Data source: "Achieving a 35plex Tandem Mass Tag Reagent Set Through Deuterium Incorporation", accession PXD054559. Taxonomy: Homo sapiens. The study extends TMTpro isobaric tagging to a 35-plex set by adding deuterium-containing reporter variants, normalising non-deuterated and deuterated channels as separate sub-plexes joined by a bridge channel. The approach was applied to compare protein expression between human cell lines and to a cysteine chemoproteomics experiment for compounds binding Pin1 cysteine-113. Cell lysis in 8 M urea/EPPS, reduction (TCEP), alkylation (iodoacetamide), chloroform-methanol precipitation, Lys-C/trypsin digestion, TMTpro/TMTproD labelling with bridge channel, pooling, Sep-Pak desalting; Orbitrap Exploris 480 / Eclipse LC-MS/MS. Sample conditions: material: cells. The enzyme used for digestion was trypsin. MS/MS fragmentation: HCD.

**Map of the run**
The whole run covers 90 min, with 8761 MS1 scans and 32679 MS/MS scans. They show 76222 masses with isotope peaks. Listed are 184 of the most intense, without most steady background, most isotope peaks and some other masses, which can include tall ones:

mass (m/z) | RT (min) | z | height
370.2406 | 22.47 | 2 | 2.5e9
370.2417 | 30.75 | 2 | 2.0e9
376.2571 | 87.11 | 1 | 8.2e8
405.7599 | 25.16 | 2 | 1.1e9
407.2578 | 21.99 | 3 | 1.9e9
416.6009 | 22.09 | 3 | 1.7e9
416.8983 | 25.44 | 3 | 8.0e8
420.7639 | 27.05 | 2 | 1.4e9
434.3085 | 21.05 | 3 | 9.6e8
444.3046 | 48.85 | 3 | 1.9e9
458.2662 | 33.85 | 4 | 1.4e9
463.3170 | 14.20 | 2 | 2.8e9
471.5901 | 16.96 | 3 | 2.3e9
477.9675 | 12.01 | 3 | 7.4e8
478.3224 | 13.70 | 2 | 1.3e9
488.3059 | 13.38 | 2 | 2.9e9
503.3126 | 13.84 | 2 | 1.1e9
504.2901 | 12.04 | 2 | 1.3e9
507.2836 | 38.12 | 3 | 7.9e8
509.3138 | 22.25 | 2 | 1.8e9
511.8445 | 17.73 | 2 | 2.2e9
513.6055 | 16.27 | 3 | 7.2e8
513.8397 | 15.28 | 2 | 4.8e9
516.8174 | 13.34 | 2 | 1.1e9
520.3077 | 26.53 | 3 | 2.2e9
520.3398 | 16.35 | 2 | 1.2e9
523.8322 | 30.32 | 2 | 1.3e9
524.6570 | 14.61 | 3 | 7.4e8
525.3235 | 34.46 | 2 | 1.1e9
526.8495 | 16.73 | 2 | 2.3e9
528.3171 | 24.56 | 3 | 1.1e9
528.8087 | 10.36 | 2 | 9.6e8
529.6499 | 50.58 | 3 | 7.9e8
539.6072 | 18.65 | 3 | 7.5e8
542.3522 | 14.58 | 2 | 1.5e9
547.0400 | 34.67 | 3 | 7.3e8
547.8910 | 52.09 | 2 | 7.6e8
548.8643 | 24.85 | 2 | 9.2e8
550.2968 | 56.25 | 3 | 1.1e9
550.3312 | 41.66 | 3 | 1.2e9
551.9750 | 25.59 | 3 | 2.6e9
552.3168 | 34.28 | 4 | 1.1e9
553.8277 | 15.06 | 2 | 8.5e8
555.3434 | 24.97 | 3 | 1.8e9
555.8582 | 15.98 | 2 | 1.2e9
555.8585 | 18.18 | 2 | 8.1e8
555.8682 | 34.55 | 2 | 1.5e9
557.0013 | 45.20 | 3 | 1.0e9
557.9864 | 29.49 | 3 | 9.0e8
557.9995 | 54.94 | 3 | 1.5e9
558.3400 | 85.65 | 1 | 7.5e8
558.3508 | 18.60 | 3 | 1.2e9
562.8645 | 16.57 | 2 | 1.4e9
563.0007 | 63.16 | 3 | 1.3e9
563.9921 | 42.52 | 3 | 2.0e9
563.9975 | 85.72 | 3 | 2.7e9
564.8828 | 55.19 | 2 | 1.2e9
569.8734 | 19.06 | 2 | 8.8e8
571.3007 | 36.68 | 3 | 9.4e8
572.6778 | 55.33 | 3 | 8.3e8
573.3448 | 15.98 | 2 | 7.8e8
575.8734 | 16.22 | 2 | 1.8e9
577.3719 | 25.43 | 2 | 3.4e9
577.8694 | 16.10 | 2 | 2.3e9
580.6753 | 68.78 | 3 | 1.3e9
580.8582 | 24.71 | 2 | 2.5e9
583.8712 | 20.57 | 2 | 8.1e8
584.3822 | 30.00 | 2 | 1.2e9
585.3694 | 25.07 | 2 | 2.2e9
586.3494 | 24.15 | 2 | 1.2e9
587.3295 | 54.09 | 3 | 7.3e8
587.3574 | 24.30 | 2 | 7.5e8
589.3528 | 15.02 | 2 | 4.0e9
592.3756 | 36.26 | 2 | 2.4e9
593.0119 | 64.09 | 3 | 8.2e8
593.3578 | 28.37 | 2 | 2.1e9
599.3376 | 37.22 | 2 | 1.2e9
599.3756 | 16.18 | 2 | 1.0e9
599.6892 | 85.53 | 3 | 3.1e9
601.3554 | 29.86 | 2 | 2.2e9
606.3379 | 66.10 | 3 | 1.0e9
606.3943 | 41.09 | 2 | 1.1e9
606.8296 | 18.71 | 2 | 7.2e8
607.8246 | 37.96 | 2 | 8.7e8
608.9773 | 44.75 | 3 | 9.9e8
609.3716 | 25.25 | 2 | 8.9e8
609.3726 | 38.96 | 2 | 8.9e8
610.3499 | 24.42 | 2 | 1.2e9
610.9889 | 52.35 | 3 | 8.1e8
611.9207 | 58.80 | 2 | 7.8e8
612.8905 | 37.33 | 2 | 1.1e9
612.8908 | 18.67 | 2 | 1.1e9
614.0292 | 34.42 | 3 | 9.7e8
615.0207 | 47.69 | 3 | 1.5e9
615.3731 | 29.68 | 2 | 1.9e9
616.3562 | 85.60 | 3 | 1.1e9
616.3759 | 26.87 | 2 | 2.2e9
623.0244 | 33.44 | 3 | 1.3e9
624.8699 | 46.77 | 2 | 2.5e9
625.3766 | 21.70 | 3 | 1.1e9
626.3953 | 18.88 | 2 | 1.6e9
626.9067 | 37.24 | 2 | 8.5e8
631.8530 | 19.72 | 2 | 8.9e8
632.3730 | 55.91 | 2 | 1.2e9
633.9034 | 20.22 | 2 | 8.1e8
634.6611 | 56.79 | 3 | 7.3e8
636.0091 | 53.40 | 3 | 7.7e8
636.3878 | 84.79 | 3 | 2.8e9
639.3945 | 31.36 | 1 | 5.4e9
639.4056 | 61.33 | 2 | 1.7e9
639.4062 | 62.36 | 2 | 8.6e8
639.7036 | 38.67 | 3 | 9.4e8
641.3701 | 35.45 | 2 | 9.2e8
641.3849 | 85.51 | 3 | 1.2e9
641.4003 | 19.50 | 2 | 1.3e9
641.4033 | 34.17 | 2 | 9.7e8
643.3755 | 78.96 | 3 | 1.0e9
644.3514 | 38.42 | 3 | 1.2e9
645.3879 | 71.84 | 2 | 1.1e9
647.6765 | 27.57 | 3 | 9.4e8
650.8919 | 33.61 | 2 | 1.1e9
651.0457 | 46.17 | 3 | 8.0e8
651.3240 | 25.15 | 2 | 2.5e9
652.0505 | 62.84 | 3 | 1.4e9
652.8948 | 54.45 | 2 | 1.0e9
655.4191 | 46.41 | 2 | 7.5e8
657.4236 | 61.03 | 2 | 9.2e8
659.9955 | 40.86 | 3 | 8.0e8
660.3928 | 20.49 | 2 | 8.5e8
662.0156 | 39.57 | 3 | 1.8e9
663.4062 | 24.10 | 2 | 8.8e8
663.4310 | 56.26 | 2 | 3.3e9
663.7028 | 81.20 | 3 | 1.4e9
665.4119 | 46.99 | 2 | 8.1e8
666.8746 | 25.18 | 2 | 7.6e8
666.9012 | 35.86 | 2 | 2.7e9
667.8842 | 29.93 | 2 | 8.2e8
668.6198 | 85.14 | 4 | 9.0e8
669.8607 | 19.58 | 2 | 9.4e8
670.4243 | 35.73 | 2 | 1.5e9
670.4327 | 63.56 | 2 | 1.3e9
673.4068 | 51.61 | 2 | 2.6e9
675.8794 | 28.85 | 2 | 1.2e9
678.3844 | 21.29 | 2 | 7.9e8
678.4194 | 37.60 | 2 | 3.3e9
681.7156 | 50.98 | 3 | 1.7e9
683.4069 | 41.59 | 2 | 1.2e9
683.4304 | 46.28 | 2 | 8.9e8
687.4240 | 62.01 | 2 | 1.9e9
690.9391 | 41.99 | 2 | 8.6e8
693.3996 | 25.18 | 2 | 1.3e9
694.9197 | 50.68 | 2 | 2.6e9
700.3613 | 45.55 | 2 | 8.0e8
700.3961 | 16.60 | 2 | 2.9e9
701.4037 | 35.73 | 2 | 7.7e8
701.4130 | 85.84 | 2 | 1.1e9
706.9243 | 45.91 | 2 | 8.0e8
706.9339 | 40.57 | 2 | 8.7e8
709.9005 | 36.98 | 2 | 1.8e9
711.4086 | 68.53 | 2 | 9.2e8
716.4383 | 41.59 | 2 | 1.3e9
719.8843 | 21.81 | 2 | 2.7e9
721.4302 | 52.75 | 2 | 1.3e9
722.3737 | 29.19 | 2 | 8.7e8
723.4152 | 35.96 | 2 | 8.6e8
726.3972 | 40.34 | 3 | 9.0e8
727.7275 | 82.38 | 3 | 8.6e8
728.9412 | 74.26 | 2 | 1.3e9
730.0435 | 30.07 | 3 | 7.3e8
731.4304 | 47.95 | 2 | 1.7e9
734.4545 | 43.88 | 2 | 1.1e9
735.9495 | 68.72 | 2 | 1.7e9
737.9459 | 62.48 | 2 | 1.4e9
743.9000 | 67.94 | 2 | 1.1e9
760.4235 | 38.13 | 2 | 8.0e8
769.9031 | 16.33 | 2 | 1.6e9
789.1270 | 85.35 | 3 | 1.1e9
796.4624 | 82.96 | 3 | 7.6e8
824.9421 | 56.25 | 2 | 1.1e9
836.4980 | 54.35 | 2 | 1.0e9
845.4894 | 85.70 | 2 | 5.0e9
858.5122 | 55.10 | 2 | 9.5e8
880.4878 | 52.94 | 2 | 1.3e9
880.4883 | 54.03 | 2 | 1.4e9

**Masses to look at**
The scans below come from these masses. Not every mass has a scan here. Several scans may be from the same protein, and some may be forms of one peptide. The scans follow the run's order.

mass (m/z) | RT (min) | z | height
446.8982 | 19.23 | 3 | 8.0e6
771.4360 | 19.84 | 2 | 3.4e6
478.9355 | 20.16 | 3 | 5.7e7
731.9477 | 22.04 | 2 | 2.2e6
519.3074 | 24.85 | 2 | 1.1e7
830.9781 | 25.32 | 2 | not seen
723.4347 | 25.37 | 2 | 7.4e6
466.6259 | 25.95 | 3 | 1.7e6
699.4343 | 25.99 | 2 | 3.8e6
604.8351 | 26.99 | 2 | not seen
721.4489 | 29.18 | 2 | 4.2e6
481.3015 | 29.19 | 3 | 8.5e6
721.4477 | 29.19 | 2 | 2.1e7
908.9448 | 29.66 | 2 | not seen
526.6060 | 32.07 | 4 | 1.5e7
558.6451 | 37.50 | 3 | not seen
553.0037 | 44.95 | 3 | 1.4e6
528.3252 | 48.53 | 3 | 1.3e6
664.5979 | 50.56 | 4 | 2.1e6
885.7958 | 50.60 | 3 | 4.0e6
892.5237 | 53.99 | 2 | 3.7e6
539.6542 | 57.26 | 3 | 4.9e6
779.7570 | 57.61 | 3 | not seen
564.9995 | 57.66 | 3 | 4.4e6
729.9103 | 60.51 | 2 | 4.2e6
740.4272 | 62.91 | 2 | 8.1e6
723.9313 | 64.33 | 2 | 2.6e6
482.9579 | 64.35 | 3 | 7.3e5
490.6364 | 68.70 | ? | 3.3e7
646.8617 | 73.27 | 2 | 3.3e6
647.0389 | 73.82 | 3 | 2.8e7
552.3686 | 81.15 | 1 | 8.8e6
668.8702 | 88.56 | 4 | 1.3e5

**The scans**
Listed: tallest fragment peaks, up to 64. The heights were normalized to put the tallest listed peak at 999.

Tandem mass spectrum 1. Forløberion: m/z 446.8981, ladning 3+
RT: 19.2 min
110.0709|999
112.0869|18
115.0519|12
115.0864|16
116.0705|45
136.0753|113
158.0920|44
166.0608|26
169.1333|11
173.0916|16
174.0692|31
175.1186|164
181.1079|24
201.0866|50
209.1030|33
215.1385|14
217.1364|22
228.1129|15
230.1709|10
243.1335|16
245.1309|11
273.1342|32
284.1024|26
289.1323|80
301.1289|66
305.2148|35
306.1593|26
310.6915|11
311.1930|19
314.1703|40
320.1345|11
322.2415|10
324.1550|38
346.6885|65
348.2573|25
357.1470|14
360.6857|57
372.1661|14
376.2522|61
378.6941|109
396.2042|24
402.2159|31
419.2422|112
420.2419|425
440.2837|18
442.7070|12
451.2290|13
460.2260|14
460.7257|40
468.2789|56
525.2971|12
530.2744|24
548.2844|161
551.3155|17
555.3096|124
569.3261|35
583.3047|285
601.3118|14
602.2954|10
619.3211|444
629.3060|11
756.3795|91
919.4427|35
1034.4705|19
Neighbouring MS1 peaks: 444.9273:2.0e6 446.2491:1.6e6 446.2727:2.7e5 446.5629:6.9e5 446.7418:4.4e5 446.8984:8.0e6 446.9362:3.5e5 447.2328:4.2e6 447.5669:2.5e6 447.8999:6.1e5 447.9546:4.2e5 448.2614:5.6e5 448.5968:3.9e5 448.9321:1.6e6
Peak annotations: [(175.1186, "y1 +R"), (306.1593, "y2 +M"), (419.2422, "y3 +L"), (548.2844, "y4 +E"), (619.3211, "y5 +A"), (756.3795, "y6 +H"), (378.6941, "y6^2"), (919.4427, "y7 +Y"), (460.2260, "y7^2"), (420.2419, "b1 +(+304.21)-D"), (583.3047, "b2 +Y"), (360.6857, "b3^2 +H"), (396.2042, "b4^2 +A"), (460.7257, "b5^2 +E"), (158.0920, "y1-NH3"), (289.1323, "y2-NH3"), (402.2159, "y3-NH3"), (530.2744, "y4-H2O"), (601.3118, "y5-H2O"), (602.2954, "y5-NH3"), (555.3096, "a2"), (173.0916, "internal AE-CO"), (181.1079, "internal HA-CO"), (201.0866, "internal AE"), (209.1030, "internal HA"), (215.1385, "internal EL-CO"), (217.1364, "internal LM-CO"), (243.1335, "internal EL"), (245.1309, "internal LM"), (273.1342, "internal YH-CO"), (301.1289, "internal YH"), (314.1703, "internal AEL"), (372.1661, "internal YHA"), (451.2290, "internal HAEL"), (110.0709, "immonium H"), (112.0869, "immonium R-NH3"), (136.0753, "immonium Y"), (305.2148, "intact tag")]
Suggested sequence: (+304.21)-DYHAELMR 99%

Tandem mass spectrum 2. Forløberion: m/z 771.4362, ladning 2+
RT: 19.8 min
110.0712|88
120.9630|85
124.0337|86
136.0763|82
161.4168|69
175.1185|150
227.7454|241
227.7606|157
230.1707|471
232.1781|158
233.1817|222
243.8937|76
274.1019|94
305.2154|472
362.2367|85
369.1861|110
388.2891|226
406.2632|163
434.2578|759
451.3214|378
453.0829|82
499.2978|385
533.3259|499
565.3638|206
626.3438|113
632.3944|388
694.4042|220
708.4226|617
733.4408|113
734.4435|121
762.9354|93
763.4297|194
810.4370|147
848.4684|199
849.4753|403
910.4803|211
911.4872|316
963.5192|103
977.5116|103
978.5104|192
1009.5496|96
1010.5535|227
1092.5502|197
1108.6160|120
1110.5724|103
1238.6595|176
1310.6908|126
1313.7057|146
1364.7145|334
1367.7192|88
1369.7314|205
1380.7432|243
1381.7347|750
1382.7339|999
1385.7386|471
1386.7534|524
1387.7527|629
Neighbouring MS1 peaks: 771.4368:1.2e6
Peak annotations: [(451.3214, "y1 +K(+304.21)"), (565.3638, "y2 +N"), (694.4042, "y3 +E"), (910.4803, "y5 +TD"), (1009.5496, "y6 +V"), (1108.6160, "y7 +V"), (434.2578, "b1 +(+304.21)-E"), (533.3259, "b2 +V"), (632.3944, "b3 +V"), (733.4408, "b4 +T"), (848.4684, "b5 +D"), (977.5116, "b6 +E"), (406.2632, "a1"), (305.2154, "intact tag")]
Suggested sequence: (+304.21)-EVVTDENK(+304.21) 99%

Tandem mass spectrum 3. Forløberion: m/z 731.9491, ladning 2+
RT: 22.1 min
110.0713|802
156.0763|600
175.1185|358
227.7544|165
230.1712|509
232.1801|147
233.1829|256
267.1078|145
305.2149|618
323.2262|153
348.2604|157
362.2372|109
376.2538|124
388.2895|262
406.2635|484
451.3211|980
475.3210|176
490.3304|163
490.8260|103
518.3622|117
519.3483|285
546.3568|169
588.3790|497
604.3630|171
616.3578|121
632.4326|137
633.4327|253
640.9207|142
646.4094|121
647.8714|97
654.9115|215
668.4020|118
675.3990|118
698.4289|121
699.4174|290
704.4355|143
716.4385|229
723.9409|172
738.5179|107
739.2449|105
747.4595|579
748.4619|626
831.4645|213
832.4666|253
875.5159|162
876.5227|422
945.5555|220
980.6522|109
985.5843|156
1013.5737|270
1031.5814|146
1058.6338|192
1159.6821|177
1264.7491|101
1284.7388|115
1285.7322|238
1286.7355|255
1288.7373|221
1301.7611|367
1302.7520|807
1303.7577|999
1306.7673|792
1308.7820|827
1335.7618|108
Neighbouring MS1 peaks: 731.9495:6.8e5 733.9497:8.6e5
Peak annotations: [(451.3211, "y1 +K(+304.21)"), (588.3790, "y2 +H"), (716.4385, "y3 +Q"), (831.4645, "y4 +D"), (406.2635, "b1 +(+304.21)-T"), (519.3483, "b2 +L"), (632.4326, "b3 +I"), (747.4595, "b4 +D"), (875.5159, "b5 +Q"), (698.4289, "y3-H2O"), (699.4174, "y3-NH3"), (110.0713, "immonium H"), (305.2149, "intact tag")]
Suggested sequence: (+304.21)-TLIDQHK(+304.21) 99%

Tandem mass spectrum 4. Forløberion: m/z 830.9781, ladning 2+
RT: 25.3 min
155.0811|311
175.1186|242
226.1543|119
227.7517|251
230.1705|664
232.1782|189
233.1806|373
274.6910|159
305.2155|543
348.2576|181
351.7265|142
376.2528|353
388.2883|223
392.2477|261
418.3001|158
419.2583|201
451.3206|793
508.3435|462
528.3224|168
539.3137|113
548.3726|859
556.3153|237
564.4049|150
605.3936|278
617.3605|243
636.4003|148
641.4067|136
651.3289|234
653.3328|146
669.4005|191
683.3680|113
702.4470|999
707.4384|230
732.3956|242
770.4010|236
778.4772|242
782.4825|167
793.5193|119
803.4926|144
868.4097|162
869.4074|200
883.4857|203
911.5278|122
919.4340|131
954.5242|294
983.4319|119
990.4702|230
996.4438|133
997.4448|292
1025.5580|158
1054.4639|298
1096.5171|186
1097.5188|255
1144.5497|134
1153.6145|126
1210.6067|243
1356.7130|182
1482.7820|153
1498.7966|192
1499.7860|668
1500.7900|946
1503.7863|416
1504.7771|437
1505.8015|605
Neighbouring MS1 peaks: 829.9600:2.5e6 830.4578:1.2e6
Peak annotations: [(451.3206, "y1 +K(+304.21)"), (508.3435, "y2 +G"), (636.4003, "y3 +Q"), (707.4384, "y4 +A"), (778.4772, "y5 +A"), (376.2528, "b1 +(+304.21)-A"), (539.3137, "b2 +Y"), (683.3680, "b4 +GS"), (770.4010, "b5 +S"), (883.4857, "b6 +L"), (954.5242, "b7 +A"), (1025.5580, "b8 +A"), (1153.6145, "b9 +Q"), (348.2576, "a1"), (305.2155, "intact tag")]
Suggested sequence: (+304.21)-AYGSSLAAQGK(+304.21) 99%

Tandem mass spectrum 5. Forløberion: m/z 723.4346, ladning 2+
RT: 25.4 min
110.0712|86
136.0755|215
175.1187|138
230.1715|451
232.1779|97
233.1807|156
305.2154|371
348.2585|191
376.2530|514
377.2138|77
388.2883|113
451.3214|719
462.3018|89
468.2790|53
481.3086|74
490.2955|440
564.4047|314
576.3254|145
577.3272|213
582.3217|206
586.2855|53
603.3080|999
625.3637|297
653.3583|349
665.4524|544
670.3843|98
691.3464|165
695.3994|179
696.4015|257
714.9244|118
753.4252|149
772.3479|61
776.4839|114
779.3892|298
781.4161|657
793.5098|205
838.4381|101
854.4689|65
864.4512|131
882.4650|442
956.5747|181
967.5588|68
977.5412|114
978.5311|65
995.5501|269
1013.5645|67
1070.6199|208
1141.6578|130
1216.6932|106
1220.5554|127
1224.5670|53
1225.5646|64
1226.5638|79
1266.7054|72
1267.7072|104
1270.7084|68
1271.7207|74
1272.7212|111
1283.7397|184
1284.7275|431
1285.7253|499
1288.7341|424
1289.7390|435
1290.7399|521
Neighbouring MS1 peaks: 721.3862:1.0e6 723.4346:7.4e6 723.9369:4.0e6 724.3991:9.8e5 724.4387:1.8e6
Peak annotations: [(451.3214, "y1 +K(+304.21)"), (564.4047, "y2 +L"), (665.4524, "y3 +T"), (793.5098, "y4 +Q"), (956.5747, "y5 +Y"), (1070.6199, "y6 +N"), (376.2530, "b1 +(+304.21)-A"), (490.2955, "b2 +N"), (653.3583, "b3 +Y"), (781.4161, "b4 +Q"), (882.4650, "b5 +T"), (995.5501, "b6 +L"), (776.4839, "y4-NH3"), (864.4512, "b5-H2O"), (977.5412, "b6-H2O"), (978.5311, "b6-NH3"), (348.2585, "a1"), (462.3018, "a2"), (625.3637, "a3"), (753.4252, "a4"), (854.4689, "a5"), (967.5588, "a6"), (714.9244, "p-NH3^2"), (136.0755, "immonium Y"), (305.2154, "intact tag")]
Suggested sequence: (+304.21)-ANYQTLK(+304.21) 99%

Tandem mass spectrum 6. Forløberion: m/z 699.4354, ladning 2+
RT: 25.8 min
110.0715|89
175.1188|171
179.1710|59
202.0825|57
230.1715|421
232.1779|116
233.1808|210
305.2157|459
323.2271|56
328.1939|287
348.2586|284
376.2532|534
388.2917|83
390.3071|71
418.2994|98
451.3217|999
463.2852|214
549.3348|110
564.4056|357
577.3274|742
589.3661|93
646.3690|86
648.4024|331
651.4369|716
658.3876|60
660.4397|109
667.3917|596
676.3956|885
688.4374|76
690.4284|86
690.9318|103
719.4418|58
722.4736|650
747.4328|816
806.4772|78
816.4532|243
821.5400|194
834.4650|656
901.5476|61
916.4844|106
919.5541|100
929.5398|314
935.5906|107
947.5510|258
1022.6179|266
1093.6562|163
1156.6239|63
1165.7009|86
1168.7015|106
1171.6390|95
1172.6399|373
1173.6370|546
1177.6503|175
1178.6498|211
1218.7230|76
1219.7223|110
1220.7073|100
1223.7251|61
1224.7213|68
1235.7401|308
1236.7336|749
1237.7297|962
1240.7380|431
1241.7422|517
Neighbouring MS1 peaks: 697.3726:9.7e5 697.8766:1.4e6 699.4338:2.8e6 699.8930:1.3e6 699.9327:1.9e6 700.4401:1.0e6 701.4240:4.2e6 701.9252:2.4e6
Peak annotations: [(451.3217, "y1 +K(+304.21)"), (564.4056, "y2 +I"), (651.4369, "y3 +S"), (722.4736, "y4 +A"), (821.5400, "y5 +V"), (935.5906, "y6 +N"), (1022.6179, "y7 +S"), (376.2532, "b1 +(+304.21)-A"), (463.2852, "b2 +S"), (577.3274, "b3 +N"), (676.3956, "b4 +V"), (747.4328, "b5 +A"), (834.4650, "b6 +S"), (947.5510, "b7 +I"), (658.3876, "b4-H2O"), (816.4532, "b6-H2O"), (929.5398, "b7-H2O"), (348.2586, "a1"), (549.3348, "a3"), (648.4024, "a4"), (719.4418, "a5"), (919.5541, "a7"), (690.4284, "p-H2O^2"), (202.0825, "internal SN"), (305.2157, "intact tag"), (690.9318, "p-H2O^2 M+1")]
Suggested sequence: (+304.21)-ASNVASIK(+304.21) 99%

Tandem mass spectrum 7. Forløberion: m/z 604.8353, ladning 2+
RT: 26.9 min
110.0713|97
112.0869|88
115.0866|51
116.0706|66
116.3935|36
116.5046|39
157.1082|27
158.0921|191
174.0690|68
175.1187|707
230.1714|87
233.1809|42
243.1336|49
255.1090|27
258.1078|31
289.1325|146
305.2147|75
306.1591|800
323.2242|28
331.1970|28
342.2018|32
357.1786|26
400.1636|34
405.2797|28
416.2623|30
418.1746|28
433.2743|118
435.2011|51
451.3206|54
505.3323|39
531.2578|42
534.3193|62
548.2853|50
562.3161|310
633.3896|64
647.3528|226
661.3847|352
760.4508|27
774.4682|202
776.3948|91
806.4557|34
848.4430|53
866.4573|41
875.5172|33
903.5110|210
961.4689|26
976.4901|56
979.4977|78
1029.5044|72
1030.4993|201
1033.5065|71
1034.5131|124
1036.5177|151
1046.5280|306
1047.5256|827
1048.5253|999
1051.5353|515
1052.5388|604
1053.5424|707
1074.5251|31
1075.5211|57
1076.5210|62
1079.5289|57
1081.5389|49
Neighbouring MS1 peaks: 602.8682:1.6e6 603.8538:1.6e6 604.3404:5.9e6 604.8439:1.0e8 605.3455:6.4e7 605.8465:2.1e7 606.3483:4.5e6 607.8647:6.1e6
Peak annotations: [(175.1187, "y1 +R"), (306.1591, "y2 +M"), (435.2011, "y3 +E"), (548.2853, "y4 +L"), (647.3528, "y5 +V"), (776.3948, "y6 +E"), (433.2743, "b1 +(+304.21)-Q"), (562.3161, "b2 +E"), (661.3847, "b3 +V"), (774.4682, "b4 +L"), (903.5110, "b5 +E"), (157.1082, "y1-H2O"), (158.0921, "y1-NH3"), (289.1325, "y2-NH3"), (418.1746, "y3-NH3"), (531.2578, "y4-NH3"), (405.2797, "a1"), (534.3193, "a2"), (633.3896, "a3"), (875.5172, "a5"), (342.2018, "internal EVL"), (112.0869, "immonium R-NH3"), (305.2147, "intact tag")]
Suggested sequence: (+304.21)-QEVLEMR 99%

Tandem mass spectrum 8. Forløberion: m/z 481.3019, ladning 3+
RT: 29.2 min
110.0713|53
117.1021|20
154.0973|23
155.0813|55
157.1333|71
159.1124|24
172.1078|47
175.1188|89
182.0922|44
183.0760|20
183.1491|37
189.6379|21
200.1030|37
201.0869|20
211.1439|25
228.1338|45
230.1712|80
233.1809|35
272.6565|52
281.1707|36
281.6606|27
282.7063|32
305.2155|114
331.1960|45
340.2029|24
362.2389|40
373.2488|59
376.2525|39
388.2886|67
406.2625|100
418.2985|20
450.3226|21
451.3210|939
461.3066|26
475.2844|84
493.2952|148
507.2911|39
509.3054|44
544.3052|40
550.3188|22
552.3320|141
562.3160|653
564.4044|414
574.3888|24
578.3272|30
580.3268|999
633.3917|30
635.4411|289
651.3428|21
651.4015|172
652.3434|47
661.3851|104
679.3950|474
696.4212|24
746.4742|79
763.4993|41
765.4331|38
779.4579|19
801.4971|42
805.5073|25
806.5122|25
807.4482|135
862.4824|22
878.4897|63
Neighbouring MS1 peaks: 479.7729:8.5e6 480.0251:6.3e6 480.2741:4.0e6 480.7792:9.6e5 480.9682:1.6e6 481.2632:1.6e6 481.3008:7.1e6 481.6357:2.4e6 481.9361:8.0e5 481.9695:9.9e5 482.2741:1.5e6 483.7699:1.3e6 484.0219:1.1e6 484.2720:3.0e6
Peak annotations: [(451.3210, "y1 +K(+304.21)"), (564.4044, "y2 +L"), (282.7063, "y2^2"), (635.4411, "y3 +A"), (763.4993, "y4 +Q"), (406.2625, "b1 +(+304.21)-T"), (493.2952, "b2 +S"), (580.3268, "b3 +S"), (679.3950, "b4 +V"), (807.4482, "b5 +Q"), (878.4897, "b6 +A"), (746.4742, "y4-NH3"), (475.2844, "b2-H2O"), (562.3160, "b3-H2O"), (661.3851, "b4-H2O"), (552.3320, "a3"), (651.4015, "a4"), (779.4579, "a5"), (172.1078, "internal QA-CO"), (200.1030, "internal QA"), (228.1338, "internal VQ"), (305.2155, "intact tag")]
Suggested sequence: (+304.21)-TSSVQALK(+304.21) 99%

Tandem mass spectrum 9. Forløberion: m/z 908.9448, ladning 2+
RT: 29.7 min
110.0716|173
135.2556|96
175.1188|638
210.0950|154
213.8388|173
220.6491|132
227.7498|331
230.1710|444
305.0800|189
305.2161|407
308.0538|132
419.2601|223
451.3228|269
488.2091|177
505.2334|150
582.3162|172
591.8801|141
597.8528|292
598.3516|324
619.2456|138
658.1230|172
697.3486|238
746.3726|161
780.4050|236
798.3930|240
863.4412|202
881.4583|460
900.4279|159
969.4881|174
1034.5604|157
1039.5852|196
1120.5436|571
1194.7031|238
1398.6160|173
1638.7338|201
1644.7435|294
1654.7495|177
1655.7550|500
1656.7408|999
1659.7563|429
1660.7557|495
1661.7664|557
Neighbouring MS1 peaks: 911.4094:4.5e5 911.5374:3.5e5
Peak annotations: [(175.1188, "y1 +R"), (505.2334, "y4 +NSE"), (746.3726, "y6 +QI"), (1120.5436, "y9 +TIC(+57.02)"), (1398.6160, "y11 +YD"), (419.2601, "b1 +(+304.21)-N"), (582.3162, "b2 +Y"), (697.3486, "b3 +D"), (798.3930, "b4 +T"), (488.2091, "y4-NH3"), (900.4279, "p-NH3^2"), (305.2161, "intact tag")]
Suggested sequence: (+304.21)-NYDTIC(+57.02)QINSER 99%

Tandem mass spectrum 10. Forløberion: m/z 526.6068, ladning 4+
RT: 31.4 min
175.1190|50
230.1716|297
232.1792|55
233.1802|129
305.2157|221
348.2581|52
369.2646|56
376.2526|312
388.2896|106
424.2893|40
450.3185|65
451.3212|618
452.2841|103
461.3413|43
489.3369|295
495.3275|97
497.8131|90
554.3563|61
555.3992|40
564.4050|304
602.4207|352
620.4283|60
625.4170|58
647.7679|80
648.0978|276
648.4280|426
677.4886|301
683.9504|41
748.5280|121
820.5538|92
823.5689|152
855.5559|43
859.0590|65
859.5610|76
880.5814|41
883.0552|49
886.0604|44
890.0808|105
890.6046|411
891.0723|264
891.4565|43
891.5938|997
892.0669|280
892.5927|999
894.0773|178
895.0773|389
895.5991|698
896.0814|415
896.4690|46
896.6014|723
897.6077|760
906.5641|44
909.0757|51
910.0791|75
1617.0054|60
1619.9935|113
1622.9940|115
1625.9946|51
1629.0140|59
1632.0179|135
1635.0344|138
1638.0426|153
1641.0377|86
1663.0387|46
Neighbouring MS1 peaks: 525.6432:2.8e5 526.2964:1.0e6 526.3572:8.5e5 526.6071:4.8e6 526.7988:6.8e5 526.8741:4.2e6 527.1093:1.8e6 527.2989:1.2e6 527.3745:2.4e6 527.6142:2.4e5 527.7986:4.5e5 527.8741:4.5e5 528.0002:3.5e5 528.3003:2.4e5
Peak annotations: [(451.3212, "y1 +K(+304.21)"), (564.4050, "y2 +I"), (677.4886, "y3 +I"), (683.9504, "y6^2 +QK(+304.21)E"), (369.2646, "b1^2 +(+304.21)-K(+304.21)"), (424.2893, "b2-H2O^2"), (305.2157, "intact tag")]
Suggested sequence: (+304.21)-K(+304.21)QK(+304.21)EIIK(+304.21) 55%; or (+304.21)-AEGK(+304.21)IIK(+304.21)K(+304.21) 5%
Different peptides fit this precursor.

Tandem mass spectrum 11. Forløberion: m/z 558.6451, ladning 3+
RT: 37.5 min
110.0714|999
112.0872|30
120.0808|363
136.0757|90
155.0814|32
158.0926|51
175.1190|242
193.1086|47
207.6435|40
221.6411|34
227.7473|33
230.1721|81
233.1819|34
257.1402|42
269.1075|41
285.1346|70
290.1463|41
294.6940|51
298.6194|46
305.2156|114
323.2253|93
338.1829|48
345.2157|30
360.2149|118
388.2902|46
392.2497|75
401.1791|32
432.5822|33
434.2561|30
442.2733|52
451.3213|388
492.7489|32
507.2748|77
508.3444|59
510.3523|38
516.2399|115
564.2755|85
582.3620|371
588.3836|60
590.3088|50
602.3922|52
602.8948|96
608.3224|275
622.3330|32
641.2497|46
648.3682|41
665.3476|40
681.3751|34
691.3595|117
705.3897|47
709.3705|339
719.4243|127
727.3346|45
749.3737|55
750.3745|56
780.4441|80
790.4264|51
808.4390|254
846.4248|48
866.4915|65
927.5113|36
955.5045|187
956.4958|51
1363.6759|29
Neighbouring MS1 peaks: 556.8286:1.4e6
Peak annotations: [(451.3213, "y1 +K(+304.21)"), (582.3620, "y2 +M"), (719.4243, "y3 +H"), (360.2149, "y3^2"), (866.4915, "y4 +F"), (392.2497, "b1 +(+304.21)-S"), (608.3224, "b3 +TD"), (709.3705, "b4 +T"), (808.4390, "b5 +V"), (955.5045, "b6 +F"), (590.3088, "b3-H2O"), (691.3595, "b4-H2O"), (790.4264, "b5-H2O"), (681.3751, "a4"), (780.4441, "a5"), (927.5113, "a6"), (257.1402, "internal FH-CO"), (269.1075, "internal HM"), (285.1346, "internal FH"), (110.0714, "immonium H"), (120.0808, "immonium F"), (305.2156, "intact tag")]
Suggested sequence: (+304.21)-STDTVFHMK(+304.21) 99%

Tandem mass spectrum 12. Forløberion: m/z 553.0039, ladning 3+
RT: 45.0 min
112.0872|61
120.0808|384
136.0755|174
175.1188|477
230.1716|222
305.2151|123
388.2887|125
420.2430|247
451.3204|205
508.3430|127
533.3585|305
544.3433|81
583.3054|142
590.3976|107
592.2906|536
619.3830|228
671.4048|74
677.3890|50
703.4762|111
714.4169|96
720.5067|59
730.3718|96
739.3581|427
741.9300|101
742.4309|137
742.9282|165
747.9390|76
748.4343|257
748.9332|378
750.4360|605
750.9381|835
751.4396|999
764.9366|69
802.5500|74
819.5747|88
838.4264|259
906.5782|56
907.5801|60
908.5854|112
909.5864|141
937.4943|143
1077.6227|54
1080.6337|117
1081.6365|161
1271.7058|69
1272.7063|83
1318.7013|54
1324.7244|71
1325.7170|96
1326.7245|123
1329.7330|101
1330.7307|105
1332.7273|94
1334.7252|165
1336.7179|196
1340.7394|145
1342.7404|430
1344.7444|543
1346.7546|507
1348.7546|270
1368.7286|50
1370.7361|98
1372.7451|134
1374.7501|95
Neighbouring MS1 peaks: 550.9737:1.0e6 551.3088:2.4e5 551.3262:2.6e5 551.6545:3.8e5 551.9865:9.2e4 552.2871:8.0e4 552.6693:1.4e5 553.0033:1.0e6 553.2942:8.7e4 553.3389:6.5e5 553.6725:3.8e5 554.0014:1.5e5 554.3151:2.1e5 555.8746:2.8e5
Peak annotations: [(175.1188, "y1 +R"), (720.5067, "y3 +LK(+304.21)"), (819.5747, "y4 +V"), (533.3585, "y6^2 +FV"), (619.3830, "y8^2 +GD"), (420.2430, "b1 +(+304.21)-D"), (592.2906, "b3 +GD"), (739.3581, "b4 +F"), (838.4264, "b5 +V"), (937.4943, "b6 +V"), (590.3976, "y2-NH3"), (703.4762, "y3-NH3"), (802.5500, "y4-NH3"), (112.0872, "immonium R-NH3"), (120.0808, "immonium F"), (305.2151, "intact tag")]
Suggested sequence: (+304.21)-DGDFVVLK(+304.21)R 99%

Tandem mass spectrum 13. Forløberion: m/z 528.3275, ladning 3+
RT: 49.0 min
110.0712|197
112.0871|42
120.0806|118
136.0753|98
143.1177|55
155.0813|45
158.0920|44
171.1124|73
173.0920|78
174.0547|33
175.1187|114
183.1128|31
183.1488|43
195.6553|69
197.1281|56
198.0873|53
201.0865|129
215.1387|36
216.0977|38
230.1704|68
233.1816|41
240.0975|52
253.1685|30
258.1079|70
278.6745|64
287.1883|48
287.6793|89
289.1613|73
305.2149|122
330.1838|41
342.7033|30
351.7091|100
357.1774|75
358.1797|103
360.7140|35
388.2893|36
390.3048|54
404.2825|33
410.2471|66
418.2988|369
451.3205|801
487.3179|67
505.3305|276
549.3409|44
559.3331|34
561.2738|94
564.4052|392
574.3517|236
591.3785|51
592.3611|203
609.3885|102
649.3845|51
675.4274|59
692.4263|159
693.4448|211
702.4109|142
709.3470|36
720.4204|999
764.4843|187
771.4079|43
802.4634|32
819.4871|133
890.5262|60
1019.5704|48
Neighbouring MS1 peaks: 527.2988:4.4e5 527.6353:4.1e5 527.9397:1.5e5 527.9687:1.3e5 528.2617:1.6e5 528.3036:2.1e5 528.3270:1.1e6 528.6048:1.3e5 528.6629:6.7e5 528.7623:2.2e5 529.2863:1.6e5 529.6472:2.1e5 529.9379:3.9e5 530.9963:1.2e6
Peak annotations: [(451.3205, "y1 +K(+304.21)"), (564.4052, "y2 +L"), (693.4448, "y3 +E"), (764.4843, "y4 +A"), (418.2988, "b1 +(+304.21)-I"), (505.3305, "b2 +S"), (592.3611, "b3 +S"), (720.4204, "b4 +Q"), (819.4871, "b5 +V"), (890.5262, "b6 +A"), (1019.5704, "b7 +E"), (487.3179, "b2-H2O"), (574.3517, "b3-H2O"), (702.4109, "b4-H2O"), (802.4634, "b5-NH3"), (390.3048, "a1"), (692.4263, "a4"), (143.1177, "internal VA-CO"), (171.1124, "internal VA"), (173.0920, "internal AE-CO"), (198.0873, "internal SQ-H2O"), (201.0865, "internal AE"), (216.0977, "internal SQ"), (305.2149, "intact tag")]
Suggested sequence: (+304.21)-ISSQVAELK(+304.21) 99%

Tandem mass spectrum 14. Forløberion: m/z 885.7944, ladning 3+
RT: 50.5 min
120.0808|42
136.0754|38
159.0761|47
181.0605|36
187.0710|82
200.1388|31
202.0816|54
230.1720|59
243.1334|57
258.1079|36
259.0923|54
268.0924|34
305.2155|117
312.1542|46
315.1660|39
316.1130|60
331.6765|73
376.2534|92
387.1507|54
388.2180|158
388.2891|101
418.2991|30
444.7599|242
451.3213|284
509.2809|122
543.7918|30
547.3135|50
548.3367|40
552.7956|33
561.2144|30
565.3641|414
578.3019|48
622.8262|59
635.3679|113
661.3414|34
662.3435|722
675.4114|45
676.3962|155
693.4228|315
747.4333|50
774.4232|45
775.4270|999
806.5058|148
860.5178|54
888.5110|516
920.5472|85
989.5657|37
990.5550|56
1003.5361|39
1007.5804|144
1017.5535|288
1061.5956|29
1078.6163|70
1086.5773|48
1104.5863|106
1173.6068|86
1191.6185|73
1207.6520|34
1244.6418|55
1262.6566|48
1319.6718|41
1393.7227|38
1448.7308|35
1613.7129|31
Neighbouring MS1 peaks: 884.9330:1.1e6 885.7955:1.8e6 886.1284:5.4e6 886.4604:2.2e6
Peak annotations: [(451.3213, "y1 +K(+304.21)"), (565.3641, "y2 +N"), (693.4228, "y3 +Q"), (806.5058, "y4 +L"), (920.5472, "y5 +N"), (1007.5804, "y6 +S"), (1078.6163, "y7 +A"), (1207.6520, "y8 +E"), (1393.7227, "y10 +GE"), (376.2534, "b1 +(+304.21)-A"), (547.3135, "b3 +GN"), (662.3435, "b4 +D"), (775.4270, "b5 +L"), (888.5110, "b6 +I"), (1017.5535, "b7 +E"), (1104.5863, "b8 +S"), (1191.6185, "b9 +S"), (1262.6566, "b10 +A"), (1319.6718, "b11 +G"), (1448.7308, "b12 +E"), (548.3367, "y2-NH3"), (675.4114, "y3-H2O"), (676.3962, "y3-NH3"), (989.5657, "y6-H2O"), (990.5550, "y6-NH3"), (1061.5956, "y7-NH3"), (1086.5773, "b8-H2O"), (1173.6068, "b9-H2O"), (1244.6418, "b10-H2O"), (747.4333, "a5"), (860.5178, "a6"), (159.0761, "internal SA"), (187.0710, "internal GE"), (202.0816, "internal SN"), (243.1334, "internal IE"), (258.1079, "internal AGE"), (259.0923, "internal EE"), (315.1660, "internal SNL"), (316.1130, "internal GEE"), (387.1507, "internal AGEE"), (305.2155, "intact tag")]
Suggested sequence: (+304.21)-AGNDLIESSAGEEASNLQNK(+304.21) 99%

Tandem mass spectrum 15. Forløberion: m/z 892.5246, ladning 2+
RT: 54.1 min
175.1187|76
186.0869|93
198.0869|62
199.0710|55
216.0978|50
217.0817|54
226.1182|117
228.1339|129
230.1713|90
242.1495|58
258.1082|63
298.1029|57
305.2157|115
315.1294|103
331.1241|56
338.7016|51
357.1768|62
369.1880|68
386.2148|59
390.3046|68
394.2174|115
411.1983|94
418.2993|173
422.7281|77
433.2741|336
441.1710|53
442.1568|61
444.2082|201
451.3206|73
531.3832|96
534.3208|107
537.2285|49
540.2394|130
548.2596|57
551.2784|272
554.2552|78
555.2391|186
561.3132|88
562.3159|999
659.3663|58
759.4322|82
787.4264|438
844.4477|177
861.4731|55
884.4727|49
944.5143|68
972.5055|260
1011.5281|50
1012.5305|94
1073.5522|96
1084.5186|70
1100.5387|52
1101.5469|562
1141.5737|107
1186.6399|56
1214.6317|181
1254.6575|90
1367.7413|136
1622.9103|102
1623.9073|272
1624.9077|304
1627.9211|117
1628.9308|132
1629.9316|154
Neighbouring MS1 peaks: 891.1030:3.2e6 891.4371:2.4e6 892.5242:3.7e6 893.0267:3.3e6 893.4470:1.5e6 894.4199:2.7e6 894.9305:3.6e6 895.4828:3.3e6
Peak annotations: [(175.1187, "y1 +R"), (386.2148, "y3 +PN"), (1011.5281, "y10"), (418.2993, "b1 +(+304.21)-L"), (531.3832, "b2 +L"), (369.1880, "y3-NH3"), (390.3046, "a1"), (305.2157, "intact tag")]
Suggested sequence: (+304.21)-LLLEQGAAVAQPNR 90%

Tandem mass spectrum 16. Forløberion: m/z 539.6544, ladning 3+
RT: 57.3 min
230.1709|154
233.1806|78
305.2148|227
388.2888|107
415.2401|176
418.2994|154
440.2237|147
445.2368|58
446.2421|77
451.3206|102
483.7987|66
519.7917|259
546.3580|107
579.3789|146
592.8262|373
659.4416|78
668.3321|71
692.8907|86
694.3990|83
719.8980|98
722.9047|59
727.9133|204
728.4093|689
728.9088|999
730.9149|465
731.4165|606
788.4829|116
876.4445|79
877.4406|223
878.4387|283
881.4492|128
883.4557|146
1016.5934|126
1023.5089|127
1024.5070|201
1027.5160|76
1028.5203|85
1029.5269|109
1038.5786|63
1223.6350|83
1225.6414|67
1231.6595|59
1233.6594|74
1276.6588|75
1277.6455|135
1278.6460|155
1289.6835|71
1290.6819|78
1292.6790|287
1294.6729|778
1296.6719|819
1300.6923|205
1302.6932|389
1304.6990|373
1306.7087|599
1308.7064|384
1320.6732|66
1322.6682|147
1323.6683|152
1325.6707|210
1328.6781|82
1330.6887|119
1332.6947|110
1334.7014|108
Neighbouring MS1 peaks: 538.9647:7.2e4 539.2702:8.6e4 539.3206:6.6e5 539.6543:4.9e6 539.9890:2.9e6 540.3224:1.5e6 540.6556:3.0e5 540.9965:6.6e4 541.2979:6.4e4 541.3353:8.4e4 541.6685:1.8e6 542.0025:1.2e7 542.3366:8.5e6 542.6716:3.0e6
Peak annotations: [(451.3206, "y1 +K(+304.21)"), (579.3789, "y2 +Q"), (415.2401, "y4^2 +ID(+21.98)"), (418.2994, "b1 +(+304.21)-L"), (546.3580, "b2 +Q"), (659.4416, "b3 +L"), (788.4829, "b4 +E"), (1038.5786, "b6 +ID(+21.98)"), (305.2148, "intact tag")]
Suggested sequence: (+304.21)-LQLEIDQK(+304.21), carrying a sodium ion in place of a proton (+21.982 Da) at an undetermined site 40%

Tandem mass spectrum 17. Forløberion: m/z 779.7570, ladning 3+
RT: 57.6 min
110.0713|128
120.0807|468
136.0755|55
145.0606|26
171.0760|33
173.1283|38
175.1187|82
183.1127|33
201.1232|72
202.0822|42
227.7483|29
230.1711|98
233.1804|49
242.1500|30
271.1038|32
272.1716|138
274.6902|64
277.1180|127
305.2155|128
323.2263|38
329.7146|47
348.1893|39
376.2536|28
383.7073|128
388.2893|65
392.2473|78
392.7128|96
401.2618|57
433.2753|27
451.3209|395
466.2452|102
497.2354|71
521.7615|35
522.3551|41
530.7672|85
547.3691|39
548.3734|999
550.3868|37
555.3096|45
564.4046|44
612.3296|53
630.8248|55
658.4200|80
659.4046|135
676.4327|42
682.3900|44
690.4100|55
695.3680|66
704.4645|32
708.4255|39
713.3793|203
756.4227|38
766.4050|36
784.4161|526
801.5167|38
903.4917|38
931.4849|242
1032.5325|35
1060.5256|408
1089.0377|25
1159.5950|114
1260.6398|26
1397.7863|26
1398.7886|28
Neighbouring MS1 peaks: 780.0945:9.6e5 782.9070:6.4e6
Peak annotations: [(451.3209, "y1 +K(+304.21)"), (548.3734, "y2 +P"), (274.6902, "y2^2"), (676.4327, "y3 +Q"), (392.2473, "b1 +(+304.21)-S"), (555.3096, "b2 +Y"), (612.3296, "b3 +G"), (713.3793, "b4 +T"), (784.4161, "b5 +A"), (931.4849, "b6 +F"), (1060.5256, "b7 +E"), (1159.5950, "b8 +V"), (1260.6398, "b9 +T"), (658.4200, "y3-H2O"), (659.4046, "y3-NH3"), (695.3680, "b4-H2O"), (766.4050, "b5-H2O"), (756.4227, "a5"), (903.4917, "a6"), (1032.5325, "a7"), (145.0606, "internal SG"), (173.1283, "internal VT-CO"), (183.1127, "internal VT-H2O"), (201.1232, "internal VT"), (202.0822, "internal SGG"), (242.1500, "internal LQ"), (277.1180, "internal FE"), (120.0807, "immonium F"), (136.0755, "immonium Y"), (305.2155, "intact tag")]
Suggested sequence: (+304.21)-SYGTAFEVTSGGSLQPK(+304.21) 99%

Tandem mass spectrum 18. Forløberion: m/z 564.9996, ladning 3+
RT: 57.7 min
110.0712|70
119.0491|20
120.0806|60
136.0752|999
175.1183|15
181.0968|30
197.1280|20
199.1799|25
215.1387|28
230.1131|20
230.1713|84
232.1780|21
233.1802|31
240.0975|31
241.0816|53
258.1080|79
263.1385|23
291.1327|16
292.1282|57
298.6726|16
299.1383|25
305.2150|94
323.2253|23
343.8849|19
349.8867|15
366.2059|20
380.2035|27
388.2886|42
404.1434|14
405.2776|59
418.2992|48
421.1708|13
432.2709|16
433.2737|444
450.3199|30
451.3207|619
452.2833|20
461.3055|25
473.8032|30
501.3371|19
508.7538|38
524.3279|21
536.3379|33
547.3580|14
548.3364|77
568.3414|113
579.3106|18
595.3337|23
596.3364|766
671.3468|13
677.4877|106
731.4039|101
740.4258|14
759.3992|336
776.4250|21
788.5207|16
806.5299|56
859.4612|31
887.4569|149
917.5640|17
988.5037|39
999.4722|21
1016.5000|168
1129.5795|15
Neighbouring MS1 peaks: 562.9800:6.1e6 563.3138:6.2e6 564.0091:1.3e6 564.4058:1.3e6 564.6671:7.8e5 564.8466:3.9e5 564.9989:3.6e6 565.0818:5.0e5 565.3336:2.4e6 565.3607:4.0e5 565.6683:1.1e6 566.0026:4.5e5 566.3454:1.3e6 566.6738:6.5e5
Peak annotations: [(451.3207, "y1 +K(+304.21)"), (677.4877, "y3 +LL"), (806.5299, "y4 +E"), (433.2737, "b1 +(+304.21)-Q"), (596.3364, "b2 +Y"), (759.3992, "b3 +Y"), (887.4569, "b4 +Q"), (1016.5000, "b5 +E"), (1129.5795, "b6 +L"), (788.5207, "y4-H2O"), (917.5640, "y5-NH3"), (579.3106, "b2-NH3"), (999.4722, "b5-NH3"), (405.2776, "a1"), (568.3414, "a2"), (731.4039, "a3"), (859.4612, "a4"), (988.5037, "a5"), (230.1131, "internal QE-CO"), (240.0975, "internal QE-H2O"), (258.1080, "internal QE"), (292.1282, "internal YQ"), (421.1708, "internal YQE"), (136.0752, "immonium Y"), (305.2150, "intact tag")]
Suggested sequence: (+304.21)-QYYQELLK(+304.21) 99%

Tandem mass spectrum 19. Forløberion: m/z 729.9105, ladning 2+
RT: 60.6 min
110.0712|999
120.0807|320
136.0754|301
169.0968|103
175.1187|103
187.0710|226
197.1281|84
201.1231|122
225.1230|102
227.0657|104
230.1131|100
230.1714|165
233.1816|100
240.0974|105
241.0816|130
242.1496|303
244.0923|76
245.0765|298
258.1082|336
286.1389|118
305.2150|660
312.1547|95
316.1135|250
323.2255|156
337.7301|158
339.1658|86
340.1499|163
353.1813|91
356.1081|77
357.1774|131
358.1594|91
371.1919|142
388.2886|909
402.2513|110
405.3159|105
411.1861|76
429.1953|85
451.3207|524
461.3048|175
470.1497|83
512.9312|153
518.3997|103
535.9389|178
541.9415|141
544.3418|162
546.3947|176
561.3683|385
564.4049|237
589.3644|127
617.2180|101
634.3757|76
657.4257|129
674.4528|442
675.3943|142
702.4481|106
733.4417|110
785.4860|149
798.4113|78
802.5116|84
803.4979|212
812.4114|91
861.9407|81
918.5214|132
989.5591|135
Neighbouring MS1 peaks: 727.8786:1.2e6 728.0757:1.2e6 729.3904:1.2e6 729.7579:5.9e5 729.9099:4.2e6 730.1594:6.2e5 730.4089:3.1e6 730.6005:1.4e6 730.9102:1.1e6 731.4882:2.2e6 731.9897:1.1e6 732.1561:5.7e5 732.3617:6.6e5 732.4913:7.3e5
Peak annotations: nothing assigned
Suggested sequence: unknown

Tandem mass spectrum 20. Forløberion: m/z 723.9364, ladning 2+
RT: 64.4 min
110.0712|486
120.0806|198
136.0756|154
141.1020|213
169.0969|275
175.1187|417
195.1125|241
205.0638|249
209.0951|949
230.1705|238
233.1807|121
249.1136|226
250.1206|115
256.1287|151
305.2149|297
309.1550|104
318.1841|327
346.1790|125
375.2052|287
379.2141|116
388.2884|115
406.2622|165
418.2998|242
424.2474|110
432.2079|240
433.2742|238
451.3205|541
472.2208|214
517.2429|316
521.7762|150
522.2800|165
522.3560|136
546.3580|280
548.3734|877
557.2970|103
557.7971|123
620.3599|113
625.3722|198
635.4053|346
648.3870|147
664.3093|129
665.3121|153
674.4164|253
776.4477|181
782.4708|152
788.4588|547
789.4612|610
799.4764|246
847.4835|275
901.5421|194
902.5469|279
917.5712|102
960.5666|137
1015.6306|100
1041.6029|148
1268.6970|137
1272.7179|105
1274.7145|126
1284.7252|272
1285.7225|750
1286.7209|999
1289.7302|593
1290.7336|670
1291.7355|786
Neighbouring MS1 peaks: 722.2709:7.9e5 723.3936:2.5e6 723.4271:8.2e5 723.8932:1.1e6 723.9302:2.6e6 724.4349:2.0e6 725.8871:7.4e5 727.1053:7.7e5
Peak annotations: [(175.1187, "y1 +R"), (799.4764, "y7"), (1041.6029, "y9 +LE"), (406.2622, "b1 +(+304.21)-T"), (648.3870, "b3 +LE"), (776.4477, "b4 +Q"), (847.4835, "b5 +A"), (960.5666, "b6 +L"), (305.2149, "intact tag")]
Suggested sequence: (+304.21)-TLEQALQLAR 90%

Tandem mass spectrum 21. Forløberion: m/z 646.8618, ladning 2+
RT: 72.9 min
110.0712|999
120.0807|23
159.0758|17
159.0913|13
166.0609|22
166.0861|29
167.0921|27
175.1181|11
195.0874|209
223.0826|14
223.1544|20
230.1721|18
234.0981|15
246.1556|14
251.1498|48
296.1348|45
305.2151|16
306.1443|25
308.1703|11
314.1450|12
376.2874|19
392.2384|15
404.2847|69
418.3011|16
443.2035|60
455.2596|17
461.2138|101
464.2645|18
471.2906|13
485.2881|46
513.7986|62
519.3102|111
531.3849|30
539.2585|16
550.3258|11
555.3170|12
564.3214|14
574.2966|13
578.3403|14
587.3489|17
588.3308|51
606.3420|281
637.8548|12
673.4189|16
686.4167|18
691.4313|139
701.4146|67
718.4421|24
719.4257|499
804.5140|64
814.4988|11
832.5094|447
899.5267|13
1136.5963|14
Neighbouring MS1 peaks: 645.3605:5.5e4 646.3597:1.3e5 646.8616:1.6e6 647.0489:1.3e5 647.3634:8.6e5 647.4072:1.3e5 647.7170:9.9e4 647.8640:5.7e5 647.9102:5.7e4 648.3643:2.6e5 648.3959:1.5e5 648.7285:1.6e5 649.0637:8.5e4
Peak annotations: [(166.0861, "y1 +F"), (461.2138, "y4 +HGT"), (574.2966, "y5 +L"), (404.2847, "b1 +(+304.21)-V"), (519.3102, "b2 +D"), (606.3420, "b3 +S"), (719.4257, "b4 +L"), (832.5094, "b5 +L"), (485.2881, "b6^2 +H"), (513.7986, "b7^2 +G"), (564.3214, "b8^2 +T"), (306.1443, "y3-H2O"), (443.2035, "y4-H2O"), (588.3308, "b3-H2O"), (701.4146, "b4-H2O"), (814.4988, "b5-H2O"), (555.3170, "b8-H2O^2"), (376.2874, "a1"), (691.4313, "a4"), (804.5140, "a5"), (637.8548, "p-H2O^2"), (159.0758, "internal GT"), (167.0921, "internal HG-CO"), (195.0874, "internal HG"), (223.1544, "internal LH-CO"), (251.1498, "internal LH"), (296.1348, "internal HGT"), (308.1703, "internal LHG"), (110.0712, "immonium H"), (120.0807, "immonium F"), (305.2151, "intact tag")]
Suggested sequence: (+304.21)-VDSLLHGTF 99%

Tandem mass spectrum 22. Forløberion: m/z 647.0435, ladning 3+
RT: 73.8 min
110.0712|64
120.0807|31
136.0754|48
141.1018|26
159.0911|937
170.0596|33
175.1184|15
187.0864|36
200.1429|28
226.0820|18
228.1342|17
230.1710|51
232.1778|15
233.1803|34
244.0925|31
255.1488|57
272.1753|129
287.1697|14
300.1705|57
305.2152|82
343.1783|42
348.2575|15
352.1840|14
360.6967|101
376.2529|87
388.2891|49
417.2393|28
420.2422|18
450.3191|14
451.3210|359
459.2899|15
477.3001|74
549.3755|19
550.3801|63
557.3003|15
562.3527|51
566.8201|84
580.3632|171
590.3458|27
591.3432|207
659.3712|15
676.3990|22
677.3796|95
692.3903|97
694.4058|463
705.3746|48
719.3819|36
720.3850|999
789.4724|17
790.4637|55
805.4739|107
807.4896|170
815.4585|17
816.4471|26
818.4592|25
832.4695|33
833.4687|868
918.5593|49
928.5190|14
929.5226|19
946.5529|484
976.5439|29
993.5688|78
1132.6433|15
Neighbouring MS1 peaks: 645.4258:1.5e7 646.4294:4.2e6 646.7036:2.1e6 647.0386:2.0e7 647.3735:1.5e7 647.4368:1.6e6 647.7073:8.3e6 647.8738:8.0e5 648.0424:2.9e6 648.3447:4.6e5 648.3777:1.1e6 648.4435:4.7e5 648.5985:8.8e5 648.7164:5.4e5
Peak annotations: [(451.3210, "y1 +K(+304.21)"), (580.3632, "y2 +E"), (694.4058, "y3 +N"), (807.4896, "y4 +L"), (993.5688, "y5 +W"), (376.2529, "b1 +(+304.21)-A"), (477.3001, "b2 +T"), (591.3432, "b3 +N"), (720.3850, "b4 +E"), (833.4687, "b5 +L"), (946.5529, "b6 +I"), (1132.6433, "b7 +W"), (562.3527, "y2-H2O"), (676.3990, "y3-H2O"), (677.3796, "y3-NH3"), (789.4724, "y4-H2O"), (790.4637, "y4-NH3"), (976.5439, "y5-NH3"), (459.2899, "b2-H2O"), (815.4585, "b5-H2O"), (816.4471, "b5-NH3"), (929.5226, "b6-NH3"), (348.2575, "a1"), (692.3903, "a4"), (805.4739, "a5"), (918.5593, "a6"), (226.0820, "internal NE-H2O"), (228.1342, "internal LN"), (244.0925, "internal NE"), (272.1753, "internal IW-CO"), (300.1705, "internal IW"), (159.0911, "immonium W"), (305.2152, "intact tag")]
Suggested sequence: (+304.21)-ATNELIWLNEK(+304.21) 99%

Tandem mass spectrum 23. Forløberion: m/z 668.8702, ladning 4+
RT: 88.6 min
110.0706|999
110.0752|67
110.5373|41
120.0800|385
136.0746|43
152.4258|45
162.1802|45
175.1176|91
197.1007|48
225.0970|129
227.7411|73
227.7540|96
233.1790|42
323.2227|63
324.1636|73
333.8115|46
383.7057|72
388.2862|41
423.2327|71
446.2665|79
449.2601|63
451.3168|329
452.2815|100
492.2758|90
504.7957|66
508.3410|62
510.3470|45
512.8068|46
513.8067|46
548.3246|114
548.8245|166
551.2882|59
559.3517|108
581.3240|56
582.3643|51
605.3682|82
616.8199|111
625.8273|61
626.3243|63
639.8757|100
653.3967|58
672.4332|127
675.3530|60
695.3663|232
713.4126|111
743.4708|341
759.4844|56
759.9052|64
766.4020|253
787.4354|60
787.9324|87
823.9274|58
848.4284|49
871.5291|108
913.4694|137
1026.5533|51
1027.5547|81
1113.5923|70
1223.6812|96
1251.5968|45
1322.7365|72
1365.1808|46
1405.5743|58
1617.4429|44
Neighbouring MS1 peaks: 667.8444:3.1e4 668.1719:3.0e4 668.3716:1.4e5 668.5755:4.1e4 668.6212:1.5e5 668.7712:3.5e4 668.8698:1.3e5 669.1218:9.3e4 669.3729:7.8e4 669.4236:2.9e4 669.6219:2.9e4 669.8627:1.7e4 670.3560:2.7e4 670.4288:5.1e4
Peak annotations: nothing assigned
Suggested sequence: unknown

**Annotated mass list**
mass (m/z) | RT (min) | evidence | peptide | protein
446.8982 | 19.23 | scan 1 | (+304.21)-DYHAELMR | DST
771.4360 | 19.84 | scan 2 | (+304.21)-EVVTDENK(+304.21) | DST
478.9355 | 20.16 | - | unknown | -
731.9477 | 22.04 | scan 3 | (+304.21)-TLIDQHK(+304.21) | DST
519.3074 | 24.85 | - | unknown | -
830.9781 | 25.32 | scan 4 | (+304.21)-AYGSSLAAQGK(+304.21) | YIF1B
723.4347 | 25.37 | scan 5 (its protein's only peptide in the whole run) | (+304.21)-ANYQTLK(+304.21) | CEP83 (rests on one peptide)
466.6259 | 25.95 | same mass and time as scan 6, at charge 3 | (+304.21)-ASNVASIK(+304.21) | DST
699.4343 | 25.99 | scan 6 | (+304.21)-ASNVASIK(+304.21) | DST
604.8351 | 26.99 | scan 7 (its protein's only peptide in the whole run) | (+304.21)-QEVLEMR | ADD2 (or a close relative) (rests on one peptide)
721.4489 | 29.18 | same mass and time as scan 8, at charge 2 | (+304.21)-TSSVQALK(+304.21) | DST
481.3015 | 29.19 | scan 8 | (+304.21)-TSSVQALK(+304.21) | DST
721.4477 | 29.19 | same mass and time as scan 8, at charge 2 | (+304.21)-TSSVQALK(+304.21) | DST
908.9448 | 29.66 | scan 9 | (+304.21)-NYDTIC(+57.02)QINSER | DST
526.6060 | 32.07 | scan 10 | (+304.21)-K(+304.21)QK(+304.21)EIIK(+304.21) (uncertain) | -
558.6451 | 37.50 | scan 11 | (+304.21)-STDTVFHMK(+304.21) | UBTD2
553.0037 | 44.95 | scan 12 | (+304.21)-DGDFVVLK(+304.21)R | TRMT6
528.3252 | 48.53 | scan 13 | (+304.21)-ISSQVAELK(+304.21) | NCKAP1
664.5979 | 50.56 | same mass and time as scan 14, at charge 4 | (+304.21)-AGNDLIESSAGEEASNLQNK(+304.21) | DST
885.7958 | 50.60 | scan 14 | (+304.21)-AGNDLIESSAGEEASNLQNK(+304.21) | DST
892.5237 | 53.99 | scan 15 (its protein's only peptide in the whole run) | (+304.21)-LLLEQGAAVAQPNR | TANC2 (rests on one peptide)
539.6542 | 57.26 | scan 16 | (+304.21)-LQLEIDQK(+304.21) with a sodium ion in place of a proton (+21.982 Da) (unlocalised) (only a guess) | NUDC, if the peptide is right
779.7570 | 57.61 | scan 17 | (+304.21)-SYGTAFEVTSGGSLQPK(+304.21) | TRMT6
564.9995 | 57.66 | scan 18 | (+304.21)-QYYQELLK(+304.21) | DST
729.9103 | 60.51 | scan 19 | unknown | -
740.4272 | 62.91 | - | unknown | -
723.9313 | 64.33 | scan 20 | (+304.21)-TLEQALQLAR | DST
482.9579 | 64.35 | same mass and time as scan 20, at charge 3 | (+304.21)-TLEQALQLAR | DST
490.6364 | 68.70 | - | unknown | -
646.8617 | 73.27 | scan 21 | (+304.21)-VDSLLHGTF | TRMT6
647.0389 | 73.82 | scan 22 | (+304.21)-ATNELIWLNEK(+304.21) | DST
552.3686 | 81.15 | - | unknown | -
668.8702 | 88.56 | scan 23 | unknown | -

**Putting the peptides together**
- Scans 1, 2, 3, 6, 8, 9, 14, 18, 20 and 22: 10 peptides of Dystonin (DST, Q03001). These scans cover residues 708-718, 739-746, 991-998, 1046-1053, 5030-5037, 5713-5722, 5917-5928, 6440-6459, 6868-6875 and 6960-6966 of its 7570 residues.
- Scans 12, 17 and 21: 3 peptides of tRNA (adenine(58)-N(1))-methyltransferase non-catalytic subunit TRM6 (TRMT6, Q9UJA5). These scans cover residues 22-30, 61-77 and 262-270 of its 497 residues.